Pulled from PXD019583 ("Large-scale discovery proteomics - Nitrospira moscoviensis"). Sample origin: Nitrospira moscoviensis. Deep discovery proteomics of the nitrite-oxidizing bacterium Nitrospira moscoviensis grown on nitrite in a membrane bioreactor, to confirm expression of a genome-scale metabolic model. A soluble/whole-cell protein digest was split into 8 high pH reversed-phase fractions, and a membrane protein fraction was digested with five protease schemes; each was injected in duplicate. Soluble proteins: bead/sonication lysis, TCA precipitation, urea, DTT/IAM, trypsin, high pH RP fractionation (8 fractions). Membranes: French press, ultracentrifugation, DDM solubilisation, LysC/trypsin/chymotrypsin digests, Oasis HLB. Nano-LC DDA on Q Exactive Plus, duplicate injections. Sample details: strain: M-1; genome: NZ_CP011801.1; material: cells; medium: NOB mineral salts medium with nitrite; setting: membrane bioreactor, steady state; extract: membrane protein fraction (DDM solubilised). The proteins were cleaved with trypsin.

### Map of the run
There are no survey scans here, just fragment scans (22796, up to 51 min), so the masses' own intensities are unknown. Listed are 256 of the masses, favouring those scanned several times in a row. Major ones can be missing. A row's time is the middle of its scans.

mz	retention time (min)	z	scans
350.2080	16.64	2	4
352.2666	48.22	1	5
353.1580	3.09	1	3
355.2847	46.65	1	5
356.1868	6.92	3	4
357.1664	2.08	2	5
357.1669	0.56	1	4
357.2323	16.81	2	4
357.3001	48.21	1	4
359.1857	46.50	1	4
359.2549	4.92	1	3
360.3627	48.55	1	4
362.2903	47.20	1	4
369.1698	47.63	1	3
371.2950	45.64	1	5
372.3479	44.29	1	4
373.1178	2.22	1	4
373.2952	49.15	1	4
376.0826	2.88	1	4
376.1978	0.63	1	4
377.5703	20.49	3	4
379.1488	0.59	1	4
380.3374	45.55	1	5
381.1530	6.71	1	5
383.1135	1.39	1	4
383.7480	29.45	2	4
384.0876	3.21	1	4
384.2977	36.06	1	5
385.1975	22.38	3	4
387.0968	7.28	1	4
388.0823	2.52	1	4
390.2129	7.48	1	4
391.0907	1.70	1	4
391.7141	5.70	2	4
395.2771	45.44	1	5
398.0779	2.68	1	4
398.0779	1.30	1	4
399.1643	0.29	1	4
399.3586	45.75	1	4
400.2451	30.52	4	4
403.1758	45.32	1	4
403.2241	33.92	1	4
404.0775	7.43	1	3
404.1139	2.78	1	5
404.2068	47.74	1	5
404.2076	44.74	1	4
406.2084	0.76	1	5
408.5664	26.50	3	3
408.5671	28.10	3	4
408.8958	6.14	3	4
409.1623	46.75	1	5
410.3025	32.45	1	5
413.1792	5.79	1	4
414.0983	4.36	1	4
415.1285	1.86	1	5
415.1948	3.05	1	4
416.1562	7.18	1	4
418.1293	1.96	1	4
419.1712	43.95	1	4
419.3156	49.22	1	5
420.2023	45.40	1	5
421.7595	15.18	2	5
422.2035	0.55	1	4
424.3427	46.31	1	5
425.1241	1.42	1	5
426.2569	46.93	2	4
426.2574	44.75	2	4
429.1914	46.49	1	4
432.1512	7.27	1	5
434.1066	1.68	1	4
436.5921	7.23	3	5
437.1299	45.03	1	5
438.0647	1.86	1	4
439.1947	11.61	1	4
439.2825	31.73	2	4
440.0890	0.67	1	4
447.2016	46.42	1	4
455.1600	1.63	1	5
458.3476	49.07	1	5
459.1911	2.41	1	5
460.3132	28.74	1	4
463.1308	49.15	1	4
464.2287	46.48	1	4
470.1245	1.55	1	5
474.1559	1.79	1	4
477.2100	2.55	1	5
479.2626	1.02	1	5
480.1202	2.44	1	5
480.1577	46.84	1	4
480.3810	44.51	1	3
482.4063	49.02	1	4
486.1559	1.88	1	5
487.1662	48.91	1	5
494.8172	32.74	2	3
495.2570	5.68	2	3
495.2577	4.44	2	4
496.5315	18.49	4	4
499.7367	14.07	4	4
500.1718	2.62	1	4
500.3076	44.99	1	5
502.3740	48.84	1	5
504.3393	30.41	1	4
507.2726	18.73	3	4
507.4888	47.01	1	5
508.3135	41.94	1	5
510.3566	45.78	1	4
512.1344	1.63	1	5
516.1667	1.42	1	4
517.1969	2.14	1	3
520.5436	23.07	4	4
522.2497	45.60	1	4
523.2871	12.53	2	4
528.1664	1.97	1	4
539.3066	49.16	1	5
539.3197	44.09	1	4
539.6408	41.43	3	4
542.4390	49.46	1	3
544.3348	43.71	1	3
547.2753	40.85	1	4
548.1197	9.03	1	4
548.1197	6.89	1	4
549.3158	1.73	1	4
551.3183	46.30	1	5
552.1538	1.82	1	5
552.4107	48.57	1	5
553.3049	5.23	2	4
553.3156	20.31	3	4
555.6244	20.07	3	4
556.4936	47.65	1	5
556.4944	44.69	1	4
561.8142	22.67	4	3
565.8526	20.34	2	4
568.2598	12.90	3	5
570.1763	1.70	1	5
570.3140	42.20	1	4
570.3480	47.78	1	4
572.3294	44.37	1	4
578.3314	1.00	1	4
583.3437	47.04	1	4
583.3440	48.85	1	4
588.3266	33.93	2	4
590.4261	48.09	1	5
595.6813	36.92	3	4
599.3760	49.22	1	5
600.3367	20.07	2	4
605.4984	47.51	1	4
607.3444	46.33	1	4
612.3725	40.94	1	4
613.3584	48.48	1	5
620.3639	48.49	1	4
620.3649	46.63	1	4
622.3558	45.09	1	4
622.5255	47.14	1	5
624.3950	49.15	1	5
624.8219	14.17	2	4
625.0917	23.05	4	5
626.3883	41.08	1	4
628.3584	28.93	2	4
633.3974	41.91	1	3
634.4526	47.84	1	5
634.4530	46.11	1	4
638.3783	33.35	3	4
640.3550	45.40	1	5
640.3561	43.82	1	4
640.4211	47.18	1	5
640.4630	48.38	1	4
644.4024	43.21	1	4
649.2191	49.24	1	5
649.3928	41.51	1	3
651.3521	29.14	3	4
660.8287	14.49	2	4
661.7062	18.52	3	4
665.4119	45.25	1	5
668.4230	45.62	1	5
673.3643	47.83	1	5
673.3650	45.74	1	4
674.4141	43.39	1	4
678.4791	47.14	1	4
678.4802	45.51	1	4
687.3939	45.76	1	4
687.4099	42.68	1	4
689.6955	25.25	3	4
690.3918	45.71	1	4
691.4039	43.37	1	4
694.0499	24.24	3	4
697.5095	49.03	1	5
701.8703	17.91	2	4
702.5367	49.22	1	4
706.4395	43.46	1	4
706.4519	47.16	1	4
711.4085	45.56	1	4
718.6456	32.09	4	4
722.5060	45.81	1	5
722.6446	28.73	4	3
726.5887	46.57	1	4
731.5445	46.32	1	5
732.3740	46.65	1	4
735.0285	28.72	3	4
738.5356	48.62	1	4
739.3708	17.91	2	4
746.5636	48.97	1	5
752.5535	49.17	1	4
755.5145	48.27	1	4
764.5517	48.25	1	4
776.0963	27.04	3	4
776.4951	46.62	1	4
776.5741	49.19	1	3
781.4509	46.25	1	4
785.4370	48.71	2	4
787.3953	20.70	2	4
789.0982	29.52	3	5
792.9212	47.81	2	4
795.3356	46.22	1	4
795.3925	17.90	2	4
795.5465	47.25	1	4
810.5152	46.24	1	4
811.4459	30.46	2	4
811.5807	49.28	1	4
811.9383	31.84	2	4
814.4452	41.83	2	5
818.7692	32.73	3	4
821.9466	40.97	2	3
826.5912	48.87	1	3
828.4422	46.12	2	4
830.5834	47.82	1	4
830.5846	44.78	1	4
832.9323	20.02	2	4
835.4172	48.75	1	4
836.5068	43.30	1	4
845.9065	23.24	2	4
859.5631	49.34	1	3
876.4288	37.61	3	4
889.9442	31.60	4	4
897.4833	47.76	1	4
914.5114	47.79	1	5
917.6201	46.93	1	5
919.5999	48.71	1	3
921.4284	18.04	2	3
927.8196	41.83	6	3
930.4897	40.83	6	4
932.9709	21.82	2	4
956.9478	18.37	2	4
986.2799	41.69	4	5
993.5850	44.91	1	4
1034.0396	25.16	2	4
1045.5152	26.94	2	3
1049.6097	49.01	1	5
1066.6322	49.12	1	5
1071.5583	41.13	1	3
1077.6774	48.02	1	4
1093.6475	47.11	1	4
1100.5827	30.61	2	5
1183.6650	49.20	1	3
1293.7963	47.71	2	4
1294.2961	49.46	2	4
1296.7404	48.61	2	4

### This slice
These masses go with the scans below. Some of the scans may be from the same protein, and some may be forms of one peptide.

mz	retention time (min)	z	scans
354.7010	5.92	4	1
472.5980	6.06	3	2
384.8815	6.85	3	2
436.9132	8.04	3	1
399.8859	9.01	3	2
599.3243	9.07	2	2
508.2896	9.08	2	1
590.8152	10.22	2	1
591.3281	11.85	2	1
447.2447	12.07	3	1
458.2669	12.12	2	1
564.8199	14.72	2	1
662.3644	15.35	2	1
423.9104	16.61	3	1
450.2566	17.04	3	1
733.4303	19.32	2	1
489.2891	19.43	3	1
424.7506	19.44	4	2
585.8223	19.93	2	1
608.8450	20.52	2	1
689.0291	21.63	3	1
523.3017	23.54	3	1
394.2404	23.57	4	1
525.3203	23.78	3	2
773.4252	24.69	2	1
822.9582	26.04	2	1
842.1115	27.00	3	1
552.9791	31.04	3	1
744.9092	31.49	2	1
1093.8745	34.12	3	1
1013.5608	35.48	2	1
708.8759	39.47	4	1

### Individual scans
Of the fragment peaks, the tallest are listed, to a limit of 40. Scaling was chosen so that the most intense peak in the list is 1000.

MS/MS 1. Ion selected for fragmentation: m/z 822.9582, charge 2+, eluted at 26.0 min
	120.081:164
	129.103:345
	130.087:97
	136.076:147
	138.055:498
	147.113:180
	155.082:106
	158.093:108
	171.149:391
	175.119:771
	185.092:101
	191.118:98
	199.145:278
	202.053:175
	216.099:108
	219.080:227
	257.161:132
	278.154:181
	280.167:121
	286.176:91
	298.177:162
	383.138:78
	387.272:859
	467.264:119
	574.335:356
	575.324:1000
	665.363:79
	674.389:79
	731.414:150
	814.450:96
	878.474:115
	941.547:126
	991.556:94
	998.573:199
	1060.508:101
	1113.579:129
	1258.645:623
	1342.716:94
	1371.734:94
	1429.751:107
Potential peptides:
* VVSPDRLNVYDIVR: 0.99
Fragment ions:
immonium Y 136.076
y1-NH3+ 158.093
a2+ 171.149
y1+ 175.119
int(SP) 185.092
b2+ 199.145
y2-NH3+ 257.161
b3+ 286.176
y3+ 387.272
y9++ 574.335
y5+ 665.363
precursor-NH3++ 814.450
y7+ 878.474
y8+ 991.556
b11+ 1258.645
y11-NH3+ 1342.716
b12+ 1371.734
y12-NH3+ 1429.751
Likely interfering peptide: AM[+15.9949]EGDQGPLGVPSIMK (2+, m/z 823.40): y1+ 147.113, b2+ 219.080, y2+ 278.154, y5+ 575.324, y6+ 674.389, y7+ 731.414, y9+ 941.547, y10+ 998.573

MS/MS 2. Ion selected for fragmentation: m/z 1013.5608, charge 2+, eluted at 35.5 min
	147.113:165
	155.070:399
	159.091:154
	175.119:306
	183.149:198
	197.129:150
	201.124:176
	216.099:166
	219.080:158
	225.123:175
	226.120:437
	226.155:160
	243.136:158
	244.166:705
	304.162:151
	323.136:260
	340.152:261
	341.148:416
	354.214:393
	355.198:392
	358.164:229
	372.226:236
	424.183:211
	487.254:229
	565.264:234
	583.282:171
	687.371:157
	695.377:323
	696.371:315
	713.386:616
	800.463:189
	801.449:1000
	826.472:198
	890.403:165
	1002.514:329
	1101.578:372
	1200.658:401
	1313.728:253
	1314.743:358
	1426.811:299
Potential peptides:
* [+27.9949]-LTDNKLIVVSDLSLDQPK: 0.90
Fragment ions:
y1+ 147.113
int(LS) 201.124
b2-H2O+ 225.123
int(QP) 226.120
y2-H2O+ 226.155
b2+ 243.136
y2+ 244.166
b3-H2O+ 340.152
int(DQP) 341.148
y3-H2O+ 354.214
y3-NH3+ 355.198
b3+ 358.164
y3+ 372.226
y4+ 487.254
b5-NH3+ 583.282
y6+ 687.371
b6-H2O+ 695.377
b6-NH3+ 696.371
b6+ 713.386
y7+ 800.463
b7+ 826.472
y9+ 1002.514
y10+ 1101.578
y11+ 1200.658
y12+ 1313.728
y13+ 1426.811

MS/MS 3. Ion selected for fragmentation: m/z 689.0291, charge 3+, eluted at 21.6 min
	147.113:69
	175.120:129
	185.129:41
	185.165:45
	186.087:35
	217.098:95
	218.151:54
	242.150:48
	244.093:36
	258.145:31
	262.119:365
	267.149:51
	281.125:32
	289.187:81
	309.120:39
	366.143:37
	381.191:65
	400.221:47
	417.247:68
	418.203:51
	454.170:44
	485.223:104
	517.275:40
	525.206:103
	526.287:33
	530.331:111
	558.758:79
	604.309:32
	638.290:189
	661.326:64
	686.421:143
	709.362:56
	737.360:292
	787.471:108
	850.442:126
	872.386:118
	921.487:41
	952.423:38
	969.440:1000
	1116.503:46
Potential peptides:
* SGGDHALVIAGDGQTGVLQAAK: 0.99
Fragment ions:
y1+ 147.113
y2+ 218.151
int(IAG) 242.150
int(AGD) 244.093
int(TGV) 258.145
y3+ 289.187
y4-NH3+ 400.221
y4+ 417.247
b5+ 454.170
b6+ 525.206
y5+ 530.331
b7+ 638.290
y7+ 686.421
a8+ 709.362
b8+ 737.360
y8+ 787.471
b9+ 850.442
b10+ 921.487

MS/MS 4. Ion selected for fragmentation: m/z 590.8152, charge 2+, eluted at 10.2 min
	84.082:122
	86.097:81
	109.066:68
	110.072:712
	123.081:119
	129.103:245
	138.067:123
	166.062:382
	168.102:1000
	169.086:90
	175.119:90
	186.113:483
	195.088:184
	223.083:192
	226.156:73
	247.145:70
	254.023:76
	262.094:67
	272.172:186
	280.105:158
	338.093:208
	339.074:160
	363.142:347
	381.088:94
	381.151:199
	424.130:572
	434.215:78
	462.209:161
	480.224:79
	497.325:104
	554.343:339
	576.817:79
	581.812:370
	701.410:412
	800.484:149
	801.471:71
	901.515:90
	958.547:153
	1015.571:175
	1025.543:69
Potential peptides:
* [+27.9949]-HGGTVFGPKPR: 0.90
Fragment ions:
immonium K-NH3 84.082
immonium H 110.072
a1+ 138.067
b1+ 166.062
y1+ 175.119
a2+ 195.088
b2+ 223.083
int(PK) 226.156
int(VF) 247.145
b3-H2O+ 262.094
y2+ 272.172
b3+ 280.105
b4-H2O+ 363.142
b4+ 381.151
b5-H2O+ 462.209
b5+ 480.224
y4+ 497.325
y5+ 554.343
precursor-H2O++ 581.812
y6+ 701.410
y7+ 800.484
y9+ 958.547
y10+ 1015.571

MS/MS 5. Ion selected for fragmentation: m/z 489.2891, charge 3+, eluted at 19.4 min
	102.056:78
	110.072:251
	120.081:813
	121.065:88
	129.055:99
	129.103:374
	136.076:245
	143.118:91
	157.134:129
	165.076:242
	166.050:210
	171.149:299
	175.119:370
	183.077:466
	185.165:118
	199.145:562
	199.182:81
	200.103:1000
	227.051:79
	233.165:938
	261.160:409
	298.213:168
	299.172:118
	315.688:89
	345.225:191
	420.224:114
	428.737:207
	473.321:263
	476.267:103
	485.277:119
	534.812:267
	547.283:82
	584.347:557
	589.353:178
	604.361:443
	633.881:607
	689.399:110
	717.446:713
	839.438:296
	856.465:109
Potential peptides:
* AQVVVIPERELGR: 0.99
Fragment ions:
immonium E 102.056
int(VV-CO) 171.149
y1+ 175.119
b2-NH3+ 183.077
int(VV) 199.145
b2+ 200.103
int(VVV) 298.213
b3+ 299.172
y5++ 315.688
y3+ 345.225
y7-NH3++ 420.224
y7++ 428.737
y8++ 485.277
y9++ 534.812
y10++ 584.347
y11++ 633.881
y12-NH3++ 689.399
y7-NH3+ 839.438
y7+ 856.465

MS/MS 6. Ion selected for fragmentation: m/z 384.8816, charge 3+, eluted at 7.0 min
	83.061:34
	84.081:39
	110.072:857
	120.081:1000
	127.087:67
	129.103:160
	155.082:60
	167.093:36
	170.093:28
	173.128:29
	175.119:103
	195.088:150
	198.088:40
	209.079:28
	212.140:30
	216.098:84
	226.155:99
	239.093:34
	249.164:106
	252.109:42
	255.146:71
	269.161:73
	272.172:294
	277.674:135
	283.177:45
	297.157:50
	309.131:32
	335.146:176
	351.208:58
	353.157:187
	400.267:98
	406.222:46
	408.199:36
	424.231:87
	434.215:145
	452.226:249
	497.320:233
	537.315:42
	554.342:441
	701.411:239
Against scan 4, this peptide measures about 27.99 Da lighter. The peaks in common include scan 4's y1+, y2+, y4+, y5+ and y6+. Shifted by that mass: that scan's b2+ to 195.088, b3+ to 252.109, b4+ to 353.157, b5+ to 452.226.
Potential peptides:
* HGGTVFGPKPR: 0.99
Fragment ions:
immonium K-NH3 84.081
immonium H 110.072
immonium F 120.081
int(GP-CO) 127.087
int(GP) 155.082
a2+ 167.093
y1+ 175.119
b2+ 195.088
int(GGT-H2O) 198.088
int(GGT) 216.098
int(PK) 226.155
y4++ 249.164
b3+ 252.109
y2-NH3+ 255.146
y5-NH3++ 269.161
y2+ 272.172
y5++ 277.674
int(GPK) 283.177
b4-H2O+ 335.146
y6++ 351.208
b4+ 353.157
y3+ 400.267
a5+ 424.231
b5-H2O+ 434.215
b5+ 452.226
y4+ 497.320
y5-NH3+ 537.315
y5+ 554.342
y6+ 701.411

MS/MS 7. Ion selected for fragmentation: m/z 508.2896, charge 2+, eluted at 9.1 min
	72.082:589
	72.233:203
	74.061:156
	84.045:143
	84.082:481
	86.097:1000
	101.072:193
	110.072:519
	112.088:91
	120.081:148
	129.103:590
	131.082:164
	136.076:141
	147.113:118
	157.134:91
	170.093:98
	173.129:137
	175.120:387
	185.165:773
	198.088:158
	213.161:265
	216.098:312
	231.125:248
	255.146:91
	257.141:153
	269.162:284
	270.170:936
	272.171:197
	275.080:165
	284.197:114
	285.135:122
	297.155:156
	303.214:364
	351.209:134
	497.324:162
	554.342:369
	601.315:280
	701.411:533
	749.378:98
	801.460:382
Compared with scan 6, the neutral mass is about 137.06 Da lighter. Recurring here: scan 6's y1+, y2+, y4+, y5+, y6+ and y6++. Shifted by that mass: that scan's b4+ to 216.098 (b3+ here).
Potential peptides:
* GGTVFGPKPR: 0.99
Fragment ions:
immonium V 72.082
immonium T 74.061
immonium K-NH3 84.082
immonium R-NH3 112.088
immonium F 120.081
y1+ 175.120
b3-H2O+ 198.088
b3+ 216.098
y2-NH3+ 255.146
y5-NH3++ 269.162
y2+ 272.171
b4-H2O+ 297.155
y6++ 351.209
y4+ 497.324
y5+ 554.342
y6+ 701.411

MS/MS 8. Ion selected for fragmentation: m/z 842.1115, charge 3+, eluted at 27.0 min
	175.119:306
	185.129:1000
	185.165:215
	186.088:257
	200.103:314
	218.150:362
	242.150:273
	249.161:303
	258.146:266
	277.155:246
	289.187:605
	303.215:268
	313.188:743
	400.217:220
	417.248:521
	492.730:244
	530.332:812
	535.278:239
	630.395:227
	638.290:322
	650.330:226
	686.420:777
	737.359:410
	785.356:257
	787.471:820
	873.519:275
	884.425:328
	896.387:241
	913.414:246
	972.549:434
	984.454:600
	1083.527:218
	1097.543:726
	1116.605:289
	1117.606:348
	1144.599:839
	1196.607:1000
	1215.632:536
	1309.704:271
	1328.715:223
Against scan 3, this peptide measures about 459.25 Da heavier. Recurring here: scan 3's y2+, y3+, y4+, y5+, y7+ and y8+. Moved by the same mass: that scan's b5+ to 913.414 (b9+ here), b6+ to 984.454 (b10+ here), b7+ to 1097.543 (b11+ here), b8+ to 1196.607 (b12+ here), b9+ to 1309.704 (b13+ here).
Potential peptides:
* LAQFSGGDHALVIAGDGQTGVLQAAK: 0.99
Fragment ions:
b2+ 185.129
int(GQ) 186.088
int(AQ) 200.103
y2+ 218.150
int(LQ) 242.150
int(TGV) 258.146
y3+ 289.187
b3+ 313.188
y4-NH3+ 400.217
y4+ 417.248
b10++ 492.730
y5+ 530.332
y7+ 686.420
y8+ 787.471
b9-NH3+ 896.387
b9+ 913.414
y10+ 972.549
b10+ 984.454
b11+ 1097.543
y12+ 1144.599
b12+ 1196.607
y13+ 1215.632
b13+ 1309.704
y14+ 1328.715

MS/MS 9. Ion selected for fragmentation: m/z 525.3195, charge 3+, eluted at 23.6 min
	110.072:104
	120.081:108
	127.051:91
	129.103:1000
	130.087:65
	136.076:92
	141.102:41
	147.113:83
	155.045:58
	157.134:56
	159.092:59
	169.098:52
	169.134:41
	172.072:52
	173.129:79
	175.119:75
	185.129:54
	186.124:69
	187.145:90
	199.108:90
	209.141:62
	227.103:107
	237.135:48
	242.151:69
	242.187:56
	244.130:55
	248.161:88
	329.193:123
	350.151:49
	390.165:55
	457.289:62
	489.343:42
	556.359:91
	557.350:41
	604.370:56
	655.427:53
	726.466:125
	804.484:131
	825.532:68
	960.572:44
Potential peptides:
* LKLAGMGVSIDKLTK: 0.99
Fragment ions:
y1-H2O+ 129.103
y1-NH3+ 130.087
y1+ 147.113
b3-H2O++ 169.134
b2+ 242.187
y2+ 248.161
y4+ 489.343
y5+ 604.370
y7+ 804.484
y9+ 960.572
Likely interfering peptide: GNPEYWVAVVKPGR (3+, m/z 524.62): b2+ 172.072, y1+ 175.119, y3+ 329.193, y4+ 457.289, y5+ 556.359, y6+ 655.427, y7+ 726.466, y8+ 825.532

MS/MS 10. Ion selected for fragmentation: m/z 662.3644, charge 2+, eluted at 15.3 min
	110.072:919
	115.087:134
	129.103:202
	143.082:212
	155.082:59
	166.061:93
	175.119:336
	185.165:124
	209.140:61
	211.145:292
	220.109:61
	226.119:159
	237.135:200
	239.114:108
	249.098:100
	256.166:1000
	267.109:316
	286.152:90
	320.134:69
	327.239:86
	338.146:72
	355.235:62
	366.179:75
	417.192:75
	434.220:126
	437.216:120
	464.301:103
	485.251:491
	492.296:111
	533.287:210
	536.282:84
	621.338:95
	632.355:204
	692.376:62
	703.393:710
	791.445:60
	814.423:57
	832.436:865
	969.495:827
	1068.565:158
Potential peptides:
* AALVHEAVVMQR: 0.99
Fragment ions:
immonium H 110.072
a2+ 115.087
b2+ 143.082
y1+ 175.119
int(VH-CO) 209.140
int(VH) 237.135
int(HE-CO) 239.114
int(HE-H2O) 249.098
b3+ 256.166
int(HE) 267.109
y2-NH3+ 286.152
int(HEA-H2O) 320.134
a4+ 327.239
int(HEA) 338.146
b4+ 355.235
int(VHE) 366.179
y3-NH3+ 417.192
y3+ 434.220
int(VHEA) 437.216
a5+ 464.301
y8++ 485.251
b5+ 492.296
y4+ 533.287
b6+ 621.338
y5+ 632.355
b7+ 692.376
y6+ 703.393
b8+ 791.445
y7-H2O+ 814.423
y7+ 832.436
y8+ 969.495
y9+ 1068.565

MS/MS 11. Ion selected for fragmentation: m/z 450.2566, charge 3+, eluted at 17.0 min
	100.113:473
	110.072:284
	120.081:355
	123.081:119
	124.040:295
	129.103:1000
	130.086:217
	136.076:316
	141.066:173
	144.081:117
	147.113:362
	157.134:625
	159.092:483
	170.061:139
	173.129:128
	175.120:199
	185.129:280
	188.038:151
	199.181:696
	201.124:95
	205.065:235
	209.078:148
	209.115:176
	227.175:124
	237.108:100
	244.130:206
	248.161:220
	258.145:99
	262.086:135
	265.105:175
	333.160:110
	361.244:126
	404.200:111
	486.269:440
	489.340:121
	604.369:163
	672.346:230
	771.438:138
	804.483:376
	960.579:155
Compared with scan 9, the neutral mass is about 225.19 Da lighter. Recurring here: that scan's y1+, y2+, y4+, y5+, y7+ and y9+.
Potential peptides:
* LAGM[+15.9949]GVSIDKLTK: 0.99
Fragment ions:
y1-H2O+ 129.103
y1-NH3+ 130.086
y1+ 147.113
a2+ 157.134
b2+ 185.129
int(GVS) 244.130
y2+ 248.161
int(GM[+15.9949]G) 262.086
y3+ 361.244
y4+ 489.340
y5+ 604.369
y7+ 804.483
y9+ 960.579

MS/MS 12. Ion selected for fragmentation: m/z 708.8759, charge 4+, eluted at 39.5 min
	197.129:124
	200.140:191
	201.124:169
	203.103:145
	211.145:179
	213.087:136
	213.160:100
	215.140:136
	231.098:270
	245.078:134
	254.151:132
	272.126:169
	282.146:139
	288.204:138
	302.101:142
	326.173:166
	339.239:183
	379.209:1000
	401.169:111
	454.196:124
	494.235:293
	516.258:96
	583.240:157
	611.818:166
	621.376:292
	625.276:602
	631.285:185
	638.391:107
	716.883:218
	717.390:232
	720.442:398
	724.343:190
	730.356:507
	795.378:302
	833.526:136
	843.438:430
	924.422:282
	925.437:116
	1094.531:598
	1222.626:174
Potential peptides:
* AKGMGADVIVTEIDPLKGLEAVMDGFR: 0.99
Fragment ions:
b2+ 200.140
int(VT) 201.124
int(TE-CO) 203.103
int(PL) 211.145
int(DP) 213.087
int(VI) 213.160
int(TE) 231.098
int(IDP) 326.173
int(PLK) 339.239
y3+ 379.209
y4+ 494.235
b6+ 516.258
y11++ 611.818
y5+ 625.276
b7+ 631.285
int(PLKGLE) 638.391
y13++ 716.883
y13++ iso1 717.390
y6+ 724.343
b8+ 730.356
y7+ 795.378
b9+ 843.438
y8+ 924.422
y10+ 1094.531
y11+ 1222.626

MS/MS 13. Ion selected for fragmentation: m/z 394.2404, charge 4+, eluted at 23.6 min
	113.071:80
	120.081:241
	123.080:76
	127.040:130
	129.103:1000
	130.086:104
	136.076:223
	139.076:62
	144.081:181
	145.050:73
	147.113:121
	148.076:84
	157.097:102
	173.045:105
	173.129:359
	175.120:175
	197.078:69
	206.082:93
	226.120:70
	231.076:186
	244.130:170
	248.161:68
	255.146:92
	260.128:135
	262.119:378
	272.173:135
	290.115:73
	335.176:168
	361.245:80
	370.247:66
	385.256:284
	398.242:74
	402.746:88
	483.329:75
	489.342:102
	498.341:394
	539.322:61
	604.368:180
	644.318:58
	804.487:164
Same neutral mass as scan 9, in a different charge state and at about the same time. The peaks in common include that scan's y1+, y2+, y4+, y5+ and y7+.
Potential peptides:
* LKLAGMGVSIDKLTK: 0.99
Fragment ions:
y1-H2O+ 129.103
y1-NH3+ 130.086
y1+ 147.113
y2+ 248.161
y3+ 361.245
y7++ 402.746
b5+ 483.329
y4+ 489.342
y5+ 604.368
y7+ 804.487

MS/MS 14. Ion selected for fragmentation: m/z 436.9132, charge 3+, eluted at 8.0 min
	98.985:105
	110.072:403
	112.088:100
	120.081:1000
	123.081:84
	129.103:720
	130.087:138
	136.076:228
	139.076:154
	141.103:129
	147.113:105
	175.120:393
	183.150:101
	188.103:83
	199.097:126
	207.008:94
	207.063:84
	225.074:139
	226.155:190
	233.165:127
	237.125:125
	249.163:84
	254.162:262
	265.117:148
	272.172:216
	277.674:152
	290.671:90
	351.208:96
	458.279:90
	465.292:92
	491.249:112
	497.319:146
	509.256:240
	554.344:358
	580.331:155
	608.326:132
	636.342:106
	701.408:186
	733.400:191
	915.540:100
Relative to scan 6, the neutral mass is about 156.09 Da heavier. Shared peaks include that scan's y1+, y2+, y4+, y4++, y5+, y5++, y6+ and y6++. Moved by the same mass: that scan's b4+ to 509.256 (b5+ here), b5+ to 608.326 (b6+ here).
Potential peptides:
* RHGGTVFGPKPR: 0.99
Fragment ions:
immonium H 110.072
immonium R-NH3 112.088
immonium F 120.081
b2-NH3++ 139.076
y1+ 175.120
int(PK) 226.155
y4++ 249.163
y2-H2O+ 254.162
y2+ 272.172
y5++ 277.674
y6++ 351.208
b5-H2O+ 491.249
y4+ 497.319
b5+ 509.256
y5+ 554.344
a6+ 580.331
b6+ 608.326
y6+ 701.408

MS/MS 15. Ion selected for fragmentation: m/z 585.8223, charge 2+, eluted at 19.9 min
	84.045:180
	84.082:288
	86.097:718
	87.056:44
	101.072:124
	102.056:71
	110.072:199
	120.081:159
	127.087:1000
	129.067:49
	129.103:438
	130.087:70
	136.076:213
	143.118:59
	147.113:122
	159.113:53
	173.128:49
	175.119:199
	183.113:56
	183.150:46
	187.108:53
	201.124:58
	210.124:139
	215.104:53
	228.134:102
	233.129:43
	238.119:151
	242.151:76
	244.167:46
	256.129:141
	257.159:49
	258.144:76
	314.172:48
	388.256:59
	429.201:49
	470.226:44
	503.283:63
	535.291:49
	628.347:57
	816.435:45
Potential peptides:
* [+57.0215]-PTVDVVDLQK: 0.70
* other: 0.30
Fragment ions:
immonium Q-NH3 84.045
immonium K-NH3 84.082
immonium L/I 86.097
immonium Q 101.072
a1+ 127.087
y1-H2O+ 129.103
y1-NH3+ 130.087
y1+ 147.113
int(TV-CO) 173.128
int(TV-H2O) 183.113
int(VD-CO) 187.108
int(TV) 201.124
int(VD) 215.104
a2+ 228.134
b2-H2O+ 238.119
int(LQ) 242.151
b2+ 256.129
y2-H2O+ 257.159
y2-NH3+ 258.144
int(VDV) 314.172
y3+ 388.256
int(DVVD) 429.201
b4+ 470.226
y4+ 503.283

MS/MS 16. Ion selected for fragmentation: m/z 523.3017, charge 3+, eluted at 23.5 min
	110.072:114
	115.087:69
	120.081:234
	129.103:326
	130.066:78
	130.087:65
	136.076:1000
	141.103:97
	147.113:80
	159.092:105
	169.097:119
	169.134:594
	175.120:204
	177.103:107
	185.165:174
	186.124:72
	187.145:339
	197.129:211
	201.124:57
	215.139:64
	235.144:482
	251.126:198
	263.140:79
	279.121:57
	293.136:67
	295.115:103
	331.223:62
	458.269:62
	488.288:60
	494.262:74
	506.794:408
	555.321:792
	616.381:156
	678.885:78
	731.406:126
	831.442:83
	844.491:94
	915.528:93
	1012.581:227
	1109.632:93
Potential peptides:
* VYPVPPAIDKEIAR: 0.99
Fragment ions:
immonium Y 136.076
int(PA-CO) 141.103
int(PA) 169.097
int(PV-CO) 169.134
y1+ 175.120
int(PV) 197.129
a2+ 235.144
b2+ 263.140
y8++ 458.269
y4+ 488.288
int(PPAID) 494.262
y9++ 506.794
y10++ 555.321
y5+ 616.381
y6+ 731.406
y7+ 844.491
y8+ 915.528
y9+ 1012.581
y10+ 1109.632

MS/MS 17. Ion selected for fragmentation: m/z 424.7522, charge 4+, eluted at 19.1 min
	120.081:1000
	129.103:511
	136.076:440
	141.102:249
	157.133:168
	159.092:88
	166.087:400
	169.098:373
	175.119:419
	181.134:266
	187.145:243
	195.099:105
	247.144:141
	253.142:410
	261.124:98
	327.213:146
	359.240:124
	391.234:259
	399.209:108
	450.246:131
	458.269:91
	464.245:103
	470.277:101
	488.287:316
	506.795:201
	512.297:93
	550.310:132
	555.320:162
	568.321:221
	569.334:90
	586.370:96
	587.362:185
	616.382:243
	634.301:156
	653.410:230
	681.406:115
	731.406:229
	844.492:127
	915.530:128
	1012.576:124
Compared with scan 16, this peptide measures about 128.10 Da heavier. Recurring here: that scan's y5+, y6+, y7+, y8+, y8++, y9+, y9++ and y10++. Moved by the same mass: that scan's b2+ to 391.234 (b3+ here).
Potential peptides:
* KVYPVPPAIDKEIAR: 0.99
Fragment ions:
immonium Y 136.076
y1+ 175.119
y3+ 359.240
b3+ 391.234
y8++ 458.269
b4-H2O+ 470.277
b4+ 488.287
y9++ 506.795
y10++ 555.320
b5+ 587.362
y5+ 616.382
y6+ 731.406
y7+ 844.492
y8+ 915.530
y9+ 1012.576

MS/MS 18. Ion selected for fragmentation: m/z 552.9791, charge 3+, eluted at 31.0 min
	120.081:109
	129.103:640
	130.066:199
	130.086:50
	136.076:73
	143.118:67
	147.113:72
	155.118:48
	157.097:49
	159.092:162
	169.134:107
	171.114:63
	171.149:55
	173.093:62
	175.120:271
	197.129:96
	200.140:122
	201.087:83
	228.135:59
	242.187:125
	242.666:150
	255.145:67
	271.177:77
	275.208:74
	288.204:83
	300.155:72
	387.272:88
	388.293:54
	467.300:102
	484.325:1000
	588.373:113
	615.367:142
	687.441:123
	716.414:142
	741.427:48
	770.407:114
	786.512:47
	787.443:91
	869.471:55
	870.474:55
Potential peptides:
* LKIEWAEATMPVLR: 0.99
Fragment ions:
immonium W 159.092
b3-H2O++ 169.134
int(AT) 173.093
y1+ 175.120
int(PV) 197.129
int(AE) 201.087
b2+ 242.187
y4++ 242.666
y2-NH3+ 271.177
y2+ 288.204
y3+ 387.272
y4-NH3+ 467.300
y4+ 484.325
y5+ 615.367
y6+ 716.414
b6+ 741.427
b7+ 870.474

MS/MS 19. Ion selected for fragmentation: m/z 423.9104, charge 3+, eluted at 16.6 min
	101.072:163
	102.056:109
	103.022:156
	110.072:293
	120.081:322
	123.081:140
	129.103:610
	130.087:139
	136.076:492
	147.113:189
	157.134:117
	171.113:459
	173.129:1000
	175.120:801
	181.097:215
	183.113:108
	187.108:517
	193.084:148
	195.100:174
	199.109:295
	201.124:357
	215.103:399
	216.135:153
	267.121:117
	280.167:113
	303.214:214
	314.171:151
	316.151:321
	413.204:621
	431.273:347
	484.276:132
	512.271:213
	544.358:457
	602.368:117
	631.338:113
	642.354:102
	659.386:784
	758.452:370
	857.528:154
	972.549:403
Potential peptides:
* PTVDVVDLQKR: 0.99
Fragment ions:
immonium Q 101.072
a2+ 171.113
int(TV-CO) 173.129
y1+ 175.120
b2-H2O+ 181.097
int(TV-H2O) 183.113
int(VD-CO) 187.108
b2+ 199.109
int(TV) 201.124
int(VD) 215.103
b3-H2O+ 280.167
y2+ 303.214
int(VDV) 314.171
int(TVD) 316.151
b4+ 413.204
y3+ 431.273
a5+ 484.276
b5+ 512.271
y4+ 544.358
y5-NH3+ 642.354
y5+ 659.386
y6+ 758.452
y7+ 857.528
y8+ 972.549

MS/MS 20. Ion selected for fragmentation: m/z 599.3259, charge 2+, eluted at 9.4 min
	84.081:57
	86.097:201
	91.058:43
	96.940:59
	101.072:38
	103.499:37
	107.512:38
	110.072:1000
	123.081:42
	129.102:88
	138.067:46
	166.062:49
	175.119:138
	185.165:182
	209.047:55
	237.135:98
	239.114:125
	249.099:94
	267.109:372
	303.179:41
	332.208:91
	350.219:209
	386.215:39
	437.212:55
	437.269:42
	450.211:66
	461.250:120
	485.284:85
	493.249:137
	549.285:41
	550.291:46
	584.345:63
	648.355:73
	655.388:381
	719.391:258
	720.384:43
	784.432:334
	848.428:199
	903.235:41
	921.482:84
Potential peptides:
* LVHEAVVM[+15.9949]QR: 0.99
Fragment ions:
immonium L/I 86.097
immonium Q 101.072
immonium H 110.072
y1+ 175.119
a2+ 185.165
int(VH) 237.135
int(HE-CO) 239.114
int(HE-H2O) 249.099
int(HE) 267.109
y2+ 303.179
b3-H2O+ 332.208
b3+ 350.219
y3-CH4SO+ 386.215
y3+ 450.211
b4-H2O+ 461.250
y4-CH4SO+ 485.284
y8++ 493.249
y4+ 549.285
b5+ 550.291
y5+ 648.355
y6-CH4SO+ 655.388
y6+ 719.391
y7-CH4SO+ 784.432
y7+ 848.428

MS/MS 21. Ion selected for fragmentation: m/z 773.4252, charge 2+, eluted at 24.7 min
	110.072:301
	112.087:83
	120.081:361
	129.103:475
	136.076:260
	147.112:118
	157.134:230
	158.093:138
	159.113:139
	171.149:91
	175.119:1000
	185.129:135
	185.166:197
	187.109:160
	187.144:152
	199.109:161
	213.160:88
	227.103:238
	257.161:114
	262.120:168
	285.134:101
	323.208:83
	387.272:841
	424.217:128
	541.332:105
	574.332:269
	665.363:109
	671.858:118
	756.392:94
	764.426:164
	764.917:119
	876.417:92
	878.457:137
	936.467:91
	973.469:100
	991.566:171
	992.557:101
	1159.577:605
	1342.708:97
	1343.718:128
Relative to scan 1, this peptide measures about 99.07 Da lighter. Shared peaks include that scan's y1+, y3+, y5+, y8+ and y9++. Moved by the same mass: that scan's b3+ to 187.109 (b2+ here), b11+ to 1159.577 (b10+ here).
Potential peptides:
* VSPDRLNVYDIVR: 0.99
Fragment ions:
immonium R-NH3 112.087
immonium Y 136.076
y1-NH3+ 158.093
a2+ 159.113
y1+ 175.119
int(IV-CO) 185.166
b2+ 187.109
int(IV) 213.160
y2-NH3+ 257.161
y3+ 387.272
y9++ 574.332
y5+ 665.363
y11-NH3++ 671.858
y6+ 764.426
precursor-NH3++ 764.917
y8+ 991.566
b10+ 1159.577
y11-NH3+ 1342.708
y11-NH3+ iso1 1343.718

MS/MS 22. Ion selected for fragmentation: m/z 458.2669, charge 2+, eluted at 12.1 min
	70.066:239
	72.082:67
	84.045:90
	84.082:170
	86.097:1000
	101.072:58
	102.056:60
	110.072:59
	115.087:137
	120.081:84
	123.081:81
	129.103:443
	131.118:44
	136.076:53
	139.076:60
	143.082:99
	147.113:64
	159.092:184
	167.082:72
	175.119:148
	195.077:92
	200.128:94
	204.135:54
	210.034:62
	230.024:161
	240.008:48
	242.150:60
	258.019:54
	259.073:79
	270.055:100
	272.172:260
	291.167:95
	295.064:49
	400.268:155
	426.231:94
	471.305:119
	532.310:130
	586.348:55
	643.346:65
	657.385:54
Potential peptides:
* AALQGALSGK: 0.99
Fragment ions:
immonium Q-NH3 84.045
immonium K-NH3 84.082
immonium L/I 86.097
immonium Q 101.072
a2+ 115.087
y1-H2O+ 129.103
b2+ 143.082
y1+ 147.113
y2+ 204.135
int(GAL) 242.150
y3+ 291.167
y6+ 532.310
y7-NH3+ 643.346

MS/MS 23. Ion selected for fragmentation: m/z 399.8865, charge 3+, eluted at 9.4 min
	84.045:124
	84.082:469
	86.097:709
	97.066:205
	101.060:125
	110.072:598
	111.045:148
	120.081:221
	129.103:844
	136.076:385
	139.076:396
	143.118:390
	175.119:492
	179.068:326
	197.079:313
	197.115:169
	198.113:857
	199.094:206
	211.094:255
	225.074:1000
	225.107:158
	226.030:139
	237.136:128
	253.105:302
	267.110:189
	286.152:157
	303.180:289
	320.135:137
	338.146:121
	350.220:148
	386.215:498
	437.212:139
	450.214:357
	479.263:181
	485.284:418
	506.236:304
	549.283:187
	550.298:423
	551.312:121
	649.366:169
The same neutral mass as scan 20, in a different charge state and at about the same time. The peaks in common include that scan's b3+, b5+, y1+, y2+, y3+ and y4+.
Potential peptides:
* LVHEAVVM[+15.9949]QR: 0.99
Fragment ions:
immonium E-H2O 84.045
immonium L/I 86.097
immonium H 110.072
y1+ 175.119
y2-NH3+ 286.152
y2+ 303.180
int(HEA-H2O) 320.135
int(HEA) 338.146
b3+ 350.220
y3-CH4SO+ 386.215
int(VHEA) 437.212
y3+ 450.214
b4+ 479.263
y4-CH4SO+ 485.284
y4+ 549.283
b5+ 550.298
b6+ 649.366

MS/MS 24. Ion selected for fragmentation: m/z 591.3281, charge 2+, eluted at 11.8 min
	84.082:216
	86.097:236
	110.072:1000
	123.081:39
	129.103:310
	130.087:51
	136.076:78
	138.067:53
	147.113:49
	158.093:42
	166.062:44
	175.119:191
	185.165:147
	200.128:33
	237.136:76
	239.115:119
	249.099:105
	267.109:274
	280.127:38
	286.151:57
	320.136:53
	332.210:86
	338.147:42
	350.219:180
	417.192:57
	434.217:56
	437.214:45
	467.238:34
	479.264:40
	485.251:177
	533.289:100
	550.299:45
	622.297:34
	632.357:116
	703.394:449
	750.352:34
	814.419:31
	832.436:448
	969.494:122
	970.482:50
Relative to scan 20, the neutral mass is about 16.00 Da lighter. Recurring here: scan 20's b3+, b5+ and y1+. Shifted by that mass: scan 20's y3+ to 434.217, y4+ to 533.289, y5+ to 632.357, y6+ to 703.394, y7+ to 832.436.
Potential peptides:
* LVHEAVVMQR: 0.99
Fragment ions:
immonium L/I 86.097
immonium H 110.072
y1-NH3+ 158.093
y1+ 175.119
a2+ 185.165
int(VH) 237.136
int(HE-CO) 239.115
int(HE-H2O) 249.099
int(HE) 267.109
y2-NH3+ 286.151
int(HEA-H2O) 320.136
b3-H2O+ 332.210
int(HEA) 338.147
b3+ 350.219
y3-NH3+ 417.192
y3+ 434.217
int(VHEA) 437.214
b4+ 479.264
y8++ 485.251
y4+ 533.289
b5+ 550.299
y5+ 632.357
y6+ 703.394
y7-H2O+ 814.419
y7+ 832.436
y8+ 969.494

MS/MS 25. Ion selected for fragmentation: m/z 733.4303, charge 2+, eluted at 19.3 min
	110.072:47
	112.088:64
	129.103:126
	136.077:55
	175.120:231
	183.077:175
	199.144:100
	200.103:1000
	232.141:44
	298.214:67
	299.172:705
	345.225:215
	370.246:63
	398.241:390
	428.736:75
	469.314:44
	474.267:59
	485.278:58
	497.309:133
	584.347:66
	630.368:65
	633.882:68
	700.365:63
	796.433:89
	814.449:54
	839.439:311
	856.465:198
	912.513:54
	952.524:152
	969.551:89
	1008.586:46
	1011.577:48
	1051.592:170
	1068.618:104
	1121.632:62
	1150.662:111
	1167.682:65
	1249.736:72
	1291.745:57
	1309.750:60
Same neutral mass as scan 5, in a different charge state and at about the same time. Recurring here: scan 5's b3+, y1+, y3+, y7+, y7++, y8++, y10++ and y11++.
Potential peptides:
* AQVVVIPERELGR: 0.99
Fragment ions:
immonium R-NH3 112.088
y1+ 175.120
b2-NH3+ 183.077
int(VV) 199.144
b2+ 200.103
y2+ 232.141
int(VVV) 298.214
b3+ 299.172
y3+ 345.225
a4+ 370.246
b4+ 398.241
y7++ 428.736
a5+ 469.314
y4+ 474.267
y8++ 485.278
b5+ 497.309
y10++ 584.347
y5+ 630.368
y11++ 633.882
y7-NH3+ 839.439
y7+ 856.465
y8-NH3+ 952.524
y8+ 969.551
y9-NH3+ 1051.592
y9+ 1068.618
b10+ 1121.632
y10-NH3+ 1150.662
y10+ 1167.682
y11-NH3+ 1249.736
b12+ 1291.745

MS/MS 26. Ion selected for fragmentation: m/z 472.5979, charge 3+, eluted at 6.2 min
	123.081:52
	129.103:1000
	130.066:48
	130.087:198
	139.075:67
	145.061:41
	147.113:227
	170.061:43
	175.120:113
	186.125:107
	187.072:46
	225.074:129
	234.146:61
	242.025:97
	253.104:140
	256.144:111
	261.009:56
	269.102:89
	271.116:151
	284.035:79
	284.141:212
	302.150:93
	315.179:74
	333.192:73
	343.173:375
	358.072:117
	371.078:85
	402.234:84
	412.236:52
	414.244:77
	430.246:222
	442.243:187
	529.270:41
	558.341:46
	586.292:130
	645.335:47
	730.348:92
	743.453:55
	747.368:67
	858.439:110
Potential peptides:
* RGEVSGSGKKPWK: 0.99
Fragment ions:
y1-H2O+ 129.103
y1-NH3+ 130.087
y1+ 147.113
a3+ 315.179
y2+ 333.192
b3+ 343.173
y3-H2O+ 412.236
a4+ 414.244
y3+ 430.246
b4+ 442.243
b5+ 529.270
y4+ 558.341
b6+ 586.292
b8+ 730.348
y6+ 743.453
b9+ 858.439

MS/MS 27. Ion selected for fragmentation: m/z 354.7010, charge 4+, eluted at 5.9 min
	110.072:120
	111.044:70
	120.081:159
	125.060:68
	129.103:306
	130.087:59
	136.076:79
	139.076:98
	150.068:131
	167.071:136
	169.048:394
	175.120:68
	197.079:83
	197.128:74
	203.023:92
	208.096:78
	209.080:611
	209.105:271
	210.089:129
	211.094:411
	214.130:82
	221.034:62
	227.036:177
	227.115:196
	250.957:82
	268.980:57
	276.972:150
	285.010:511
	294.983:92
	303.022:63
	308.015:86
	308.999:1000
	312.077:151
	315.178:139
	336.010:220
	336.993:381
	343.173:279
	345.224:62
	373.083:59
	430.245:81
Potential peptides:
* RGEVSGSGKKPWK: 0.90
Fragment ions:
y1-H2O+ 129.103
y1-NH3+ 130.087
b2+ 214.130
a3+ 315.178
b3+ 343.173
y3+ 430.245

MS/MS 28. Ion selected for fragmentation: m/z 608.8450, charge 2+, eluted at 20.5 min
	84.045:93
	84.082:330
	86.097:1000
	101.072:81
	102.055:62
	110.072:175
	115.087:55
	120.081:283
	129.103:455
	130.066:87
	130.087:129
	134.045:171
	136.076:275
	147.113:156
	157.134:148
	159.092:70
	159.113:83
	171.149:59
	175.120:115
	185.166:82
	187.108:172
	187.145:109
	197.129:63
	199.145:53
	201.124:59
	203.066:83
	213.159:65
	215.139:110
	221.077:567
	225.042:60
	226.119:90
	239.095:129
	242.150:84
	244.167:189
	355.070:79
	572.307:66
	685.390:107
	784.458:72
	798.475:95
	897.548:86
Potential peptides:
* LTDNKLIVVSD: 0.99
Fragment ions:
immonium K-NH3 84.082
immonium L/I 86.097
y1+ 134.045
a2+ 187.145
b2-H2O+ 197.129
y2-H2O+ 203.066
b2+ 215.139
y2+ 221.077
b5+ 572.307
b6+ 685.390
b7+ 798.475
b8+ 897.548

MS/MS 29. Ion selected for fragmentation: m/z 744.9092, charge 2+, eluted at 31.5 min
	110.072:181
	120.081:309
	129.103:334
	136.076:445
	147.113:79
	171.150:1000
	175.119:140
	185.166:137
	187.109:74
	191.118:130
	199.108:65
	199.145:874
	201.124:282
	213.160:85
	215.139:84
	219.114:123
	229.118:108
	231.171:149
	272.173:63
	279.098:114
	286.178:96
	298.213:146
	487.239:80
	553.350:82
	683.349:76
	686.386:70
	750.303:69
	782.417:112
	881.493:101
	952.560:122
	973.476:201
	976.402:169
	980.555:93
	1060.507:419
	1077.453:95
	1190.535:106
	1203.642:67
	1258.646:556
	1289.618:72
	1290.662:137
Relative to scan 1, the neutral mass is about 156.10 Da lighter. Shared peaks include scan 1's b2+, b3+ and b11+. Moved by the same mass: that scan's y3+ to 231.171 (y2+ here).
Potential peptides:
* VVSPDRLNVYDIV: 0.80
* other: 0.20
Fragment ions:
immonium Y 136.076
a2+ 171.150
int(VS) 187.109
b2+ 199.145
int(DI-CO) 201.124
y2-H2O+ 213.160
int(DI) 229.118
y2+ 231.171
int(YD) 279.098
b3+ 286.178
b8+ 881.493
a9+ 952.560
b9+ 980.555
y10+ 1203.642
b11+ 1258.646
y11+ 1290.662

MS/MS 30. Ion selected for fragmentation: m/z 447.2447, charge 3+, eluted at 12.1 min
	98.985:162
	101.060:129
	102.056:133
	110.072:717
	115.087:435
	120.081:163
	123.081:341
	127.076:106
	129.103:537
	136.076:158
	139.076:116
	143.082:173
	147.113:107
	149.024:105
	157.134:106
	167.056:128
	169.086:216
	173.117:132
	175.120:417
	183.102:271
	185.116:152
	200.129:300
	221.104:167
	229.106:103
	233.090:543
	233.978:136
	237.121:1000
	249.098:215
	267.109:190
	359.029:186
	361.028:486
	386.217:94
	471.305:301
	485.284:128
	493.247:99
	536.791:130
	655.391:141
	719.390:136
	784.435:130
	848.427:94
Relative to scan 10, this peptide measures about 16.00 Da heavier. Shared peaks include that scan's b2+ and y1+. Shifted by that mass, divided by the ion's charge: scan 10's y6+ to 719.390, y7+ to 848.427, y8++ to 493.247.
Potential peptides:
* AALVHEAVVM[+15.9949]QR: 0.90
Fragment ions:
immonium E 102.056
immonium H 110.072
a2+ 115.087
b2+ 143.082
y1+ 175.120
y3-CH4SO+ 386.217
y4-CH4SO+ 485.284
y8++ 493.247
y6-CH4SO+ 655.391
y6+ 719.390
y7-CH4SO+ 784.435
y7+ 848.427

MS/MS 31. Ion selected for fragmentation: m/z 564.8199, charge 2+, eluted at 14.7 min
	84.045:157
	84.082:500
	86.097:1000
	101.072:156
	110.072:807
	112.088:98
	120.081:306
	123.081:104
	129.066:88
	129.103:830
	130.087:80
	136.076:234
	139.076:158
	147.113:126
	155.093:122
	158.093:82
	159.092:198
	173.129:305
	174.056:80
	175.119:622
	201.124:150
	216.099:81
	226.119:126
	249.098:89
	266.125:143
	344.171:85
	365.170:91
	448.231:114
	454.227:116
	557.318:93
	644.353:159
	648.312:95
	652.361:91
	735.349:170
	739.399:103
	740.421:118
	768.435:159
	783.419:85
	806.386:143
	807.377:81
Potential peptides:
* AGSLRSPVWR: 0.99
Fragment ions:
immonium L/I 86.097
a2+ 101.072
immonium R-NH3 112.088
b2+ 129.066
y1-NH3+ 158.093
immonium W 159.092
y1+ 175.119
b3+ 216.099
y2-NH3+ 344.171
y4+ 557.318
y5+ 644.353
b8+ 768.435

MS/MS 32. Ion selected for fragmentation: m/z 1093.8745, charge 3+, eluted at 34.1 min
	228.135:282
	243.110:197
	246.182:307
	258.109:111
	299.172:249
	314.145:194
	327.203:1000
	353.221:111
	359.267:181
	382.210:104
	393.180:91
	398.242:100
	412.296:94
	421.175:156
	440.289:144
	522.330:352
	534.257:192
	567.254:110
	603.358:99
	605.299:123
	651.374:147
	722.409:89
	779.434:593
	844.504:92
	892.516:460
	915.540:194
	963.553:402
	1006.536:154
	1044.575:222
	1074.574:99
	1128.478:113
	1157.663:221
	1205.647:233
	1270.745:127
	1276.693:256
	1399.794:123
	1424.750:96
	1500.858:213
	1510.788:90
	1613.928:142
Potential peptides:
* LVNLATAEGHPSSVM[+15.9949]DMSFANQALGAEYIVK: 0.50
* LVNLATAEGHPSSVMDM[+15.9949]SFANQALGAEYIVK: 0.40
Too few site-determining ions to place the modification firmly.
Fragment ions, assuming the first:
int(NL) 228.135
int(NQ) 243.110
y2+ 246.182
int(AEG) 258.109
int(NLA) 299.172
int(ANQ) 314.145
b3+ 327.203
y3+ 359.267
int(VNLA) 398.242
a4+ 412.296
int(SSVM[+15.9949]) 421.175
b4+ 440.289
y4+ 522.330
y5+ 651.374
y6+ 722.409
y7+ 779.434
y8+ 892.516
y9+ 963.553
b10+ 1006.536
y11+ 1205.647
y12+ 1276.693
y14+ 1510.788

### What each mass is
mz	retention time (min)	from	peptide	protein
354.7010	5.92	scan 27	RGEVSGSGKKPWK	rplD
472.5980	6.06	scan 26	RGEVSGSGKKPWK	rplD
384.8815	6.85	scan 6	HGGTVFGPKPR	rplD
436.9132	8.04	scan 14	RHGGTVFGPKPR	rplD
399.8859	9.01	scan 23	LVHEAVVM[+15.9949]QR	rplD
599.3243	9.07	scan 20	LVHEAVVM[+15.9949]QR	rplD
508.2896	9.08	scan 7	GGTVFGPKPR	rplD
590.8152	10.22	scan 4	[+27.9949]-HGGTVFGPKPR	rplD
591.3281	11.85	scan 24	LVHEAVVMQR	rplD
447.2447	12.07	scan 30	AALVHEAVVM[+15.9949]QR	rplD
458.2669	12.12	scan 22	AALQGALSGK	rplD
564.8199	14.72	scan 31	AGSLRSPVWR	rplD
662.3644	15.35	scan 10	AALVHEAVVMQR	rplD
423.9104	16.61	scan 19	PTVDVVDLQKR	rplD
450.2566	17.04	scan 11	LAGM[+15.9949]GVSIDKLTK	ahcY
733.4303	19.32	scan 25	AQVVVIPERELGR	rplD
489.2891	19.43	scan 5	AQVVVIPERELGR	rplD
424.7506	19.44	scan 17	KVYPVPPAIDKEIAR	ahcY
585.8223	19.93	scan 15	[+57.0215]-PTVDVVDLQK (uncertain)	rplD, if the peptide is right
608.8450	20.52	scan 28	LTDNKLIVVSD	rplD
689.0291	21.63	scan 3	SGGDHALVIAGDGQTGVLQAAK	rplD
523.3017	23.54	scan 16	VYPVPPAIDKEIAR	ahcY
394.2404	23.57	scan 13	LKLAGMGVSIDKLTK	ahcY
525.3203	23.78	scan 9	LKLAGMGVSIDKLTK	ahcY
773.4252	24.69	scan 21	VSPDRLNVYDIVR	rplD
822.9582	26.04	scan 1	VVSPDRLNVYDIVR	rplD
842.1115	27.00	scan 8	LAQFSGGDHALVIAGDGQTGVLQAAK	rplD
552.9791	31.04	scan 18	LKIEWAEATMPVLR	ahcY
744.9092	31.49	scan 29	VVSPDRLNVYDIV (uncertain)	rplD, if the peptide is right
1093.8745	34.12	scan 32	LVNLATAEGHPSSVM[+15.9949]DMSFANQALGAEYIVK (site uncertain)	ahcY
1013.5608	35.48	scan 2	[+27.9949]-LTDNKLIVVSDLSLDQPK	rplD
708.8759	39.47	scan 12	AKGMGADVIVTEIDPLKGLEAVMDGFR	ahcY

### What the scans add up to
- Scans 1, 2, 3, 4, 5, 6, 7, 8, 10, 14, 19, 20, 21, 22, 23, 24, 25, 26, 27, 28, 30 and 31: 16 peptides of Large ribosomal subunit protein uL4 (rplD, A0A0K2G9L7). These scans cover residues 2-12, 30-41, 54-66, 75-95, 108-135, 143-168 and 175-201 of its 207 residues. Scans 15 and 29 may belong here too.
- Scans 9, 11, 12, 13, 16, 17, 18 and 32: 7 peptides of Adenosylhomocysteinase (ahcY, A0A0K2G8F8). These scans cover residues 16-29, 226-252, 338-368 and 376-405 of its 418 residues.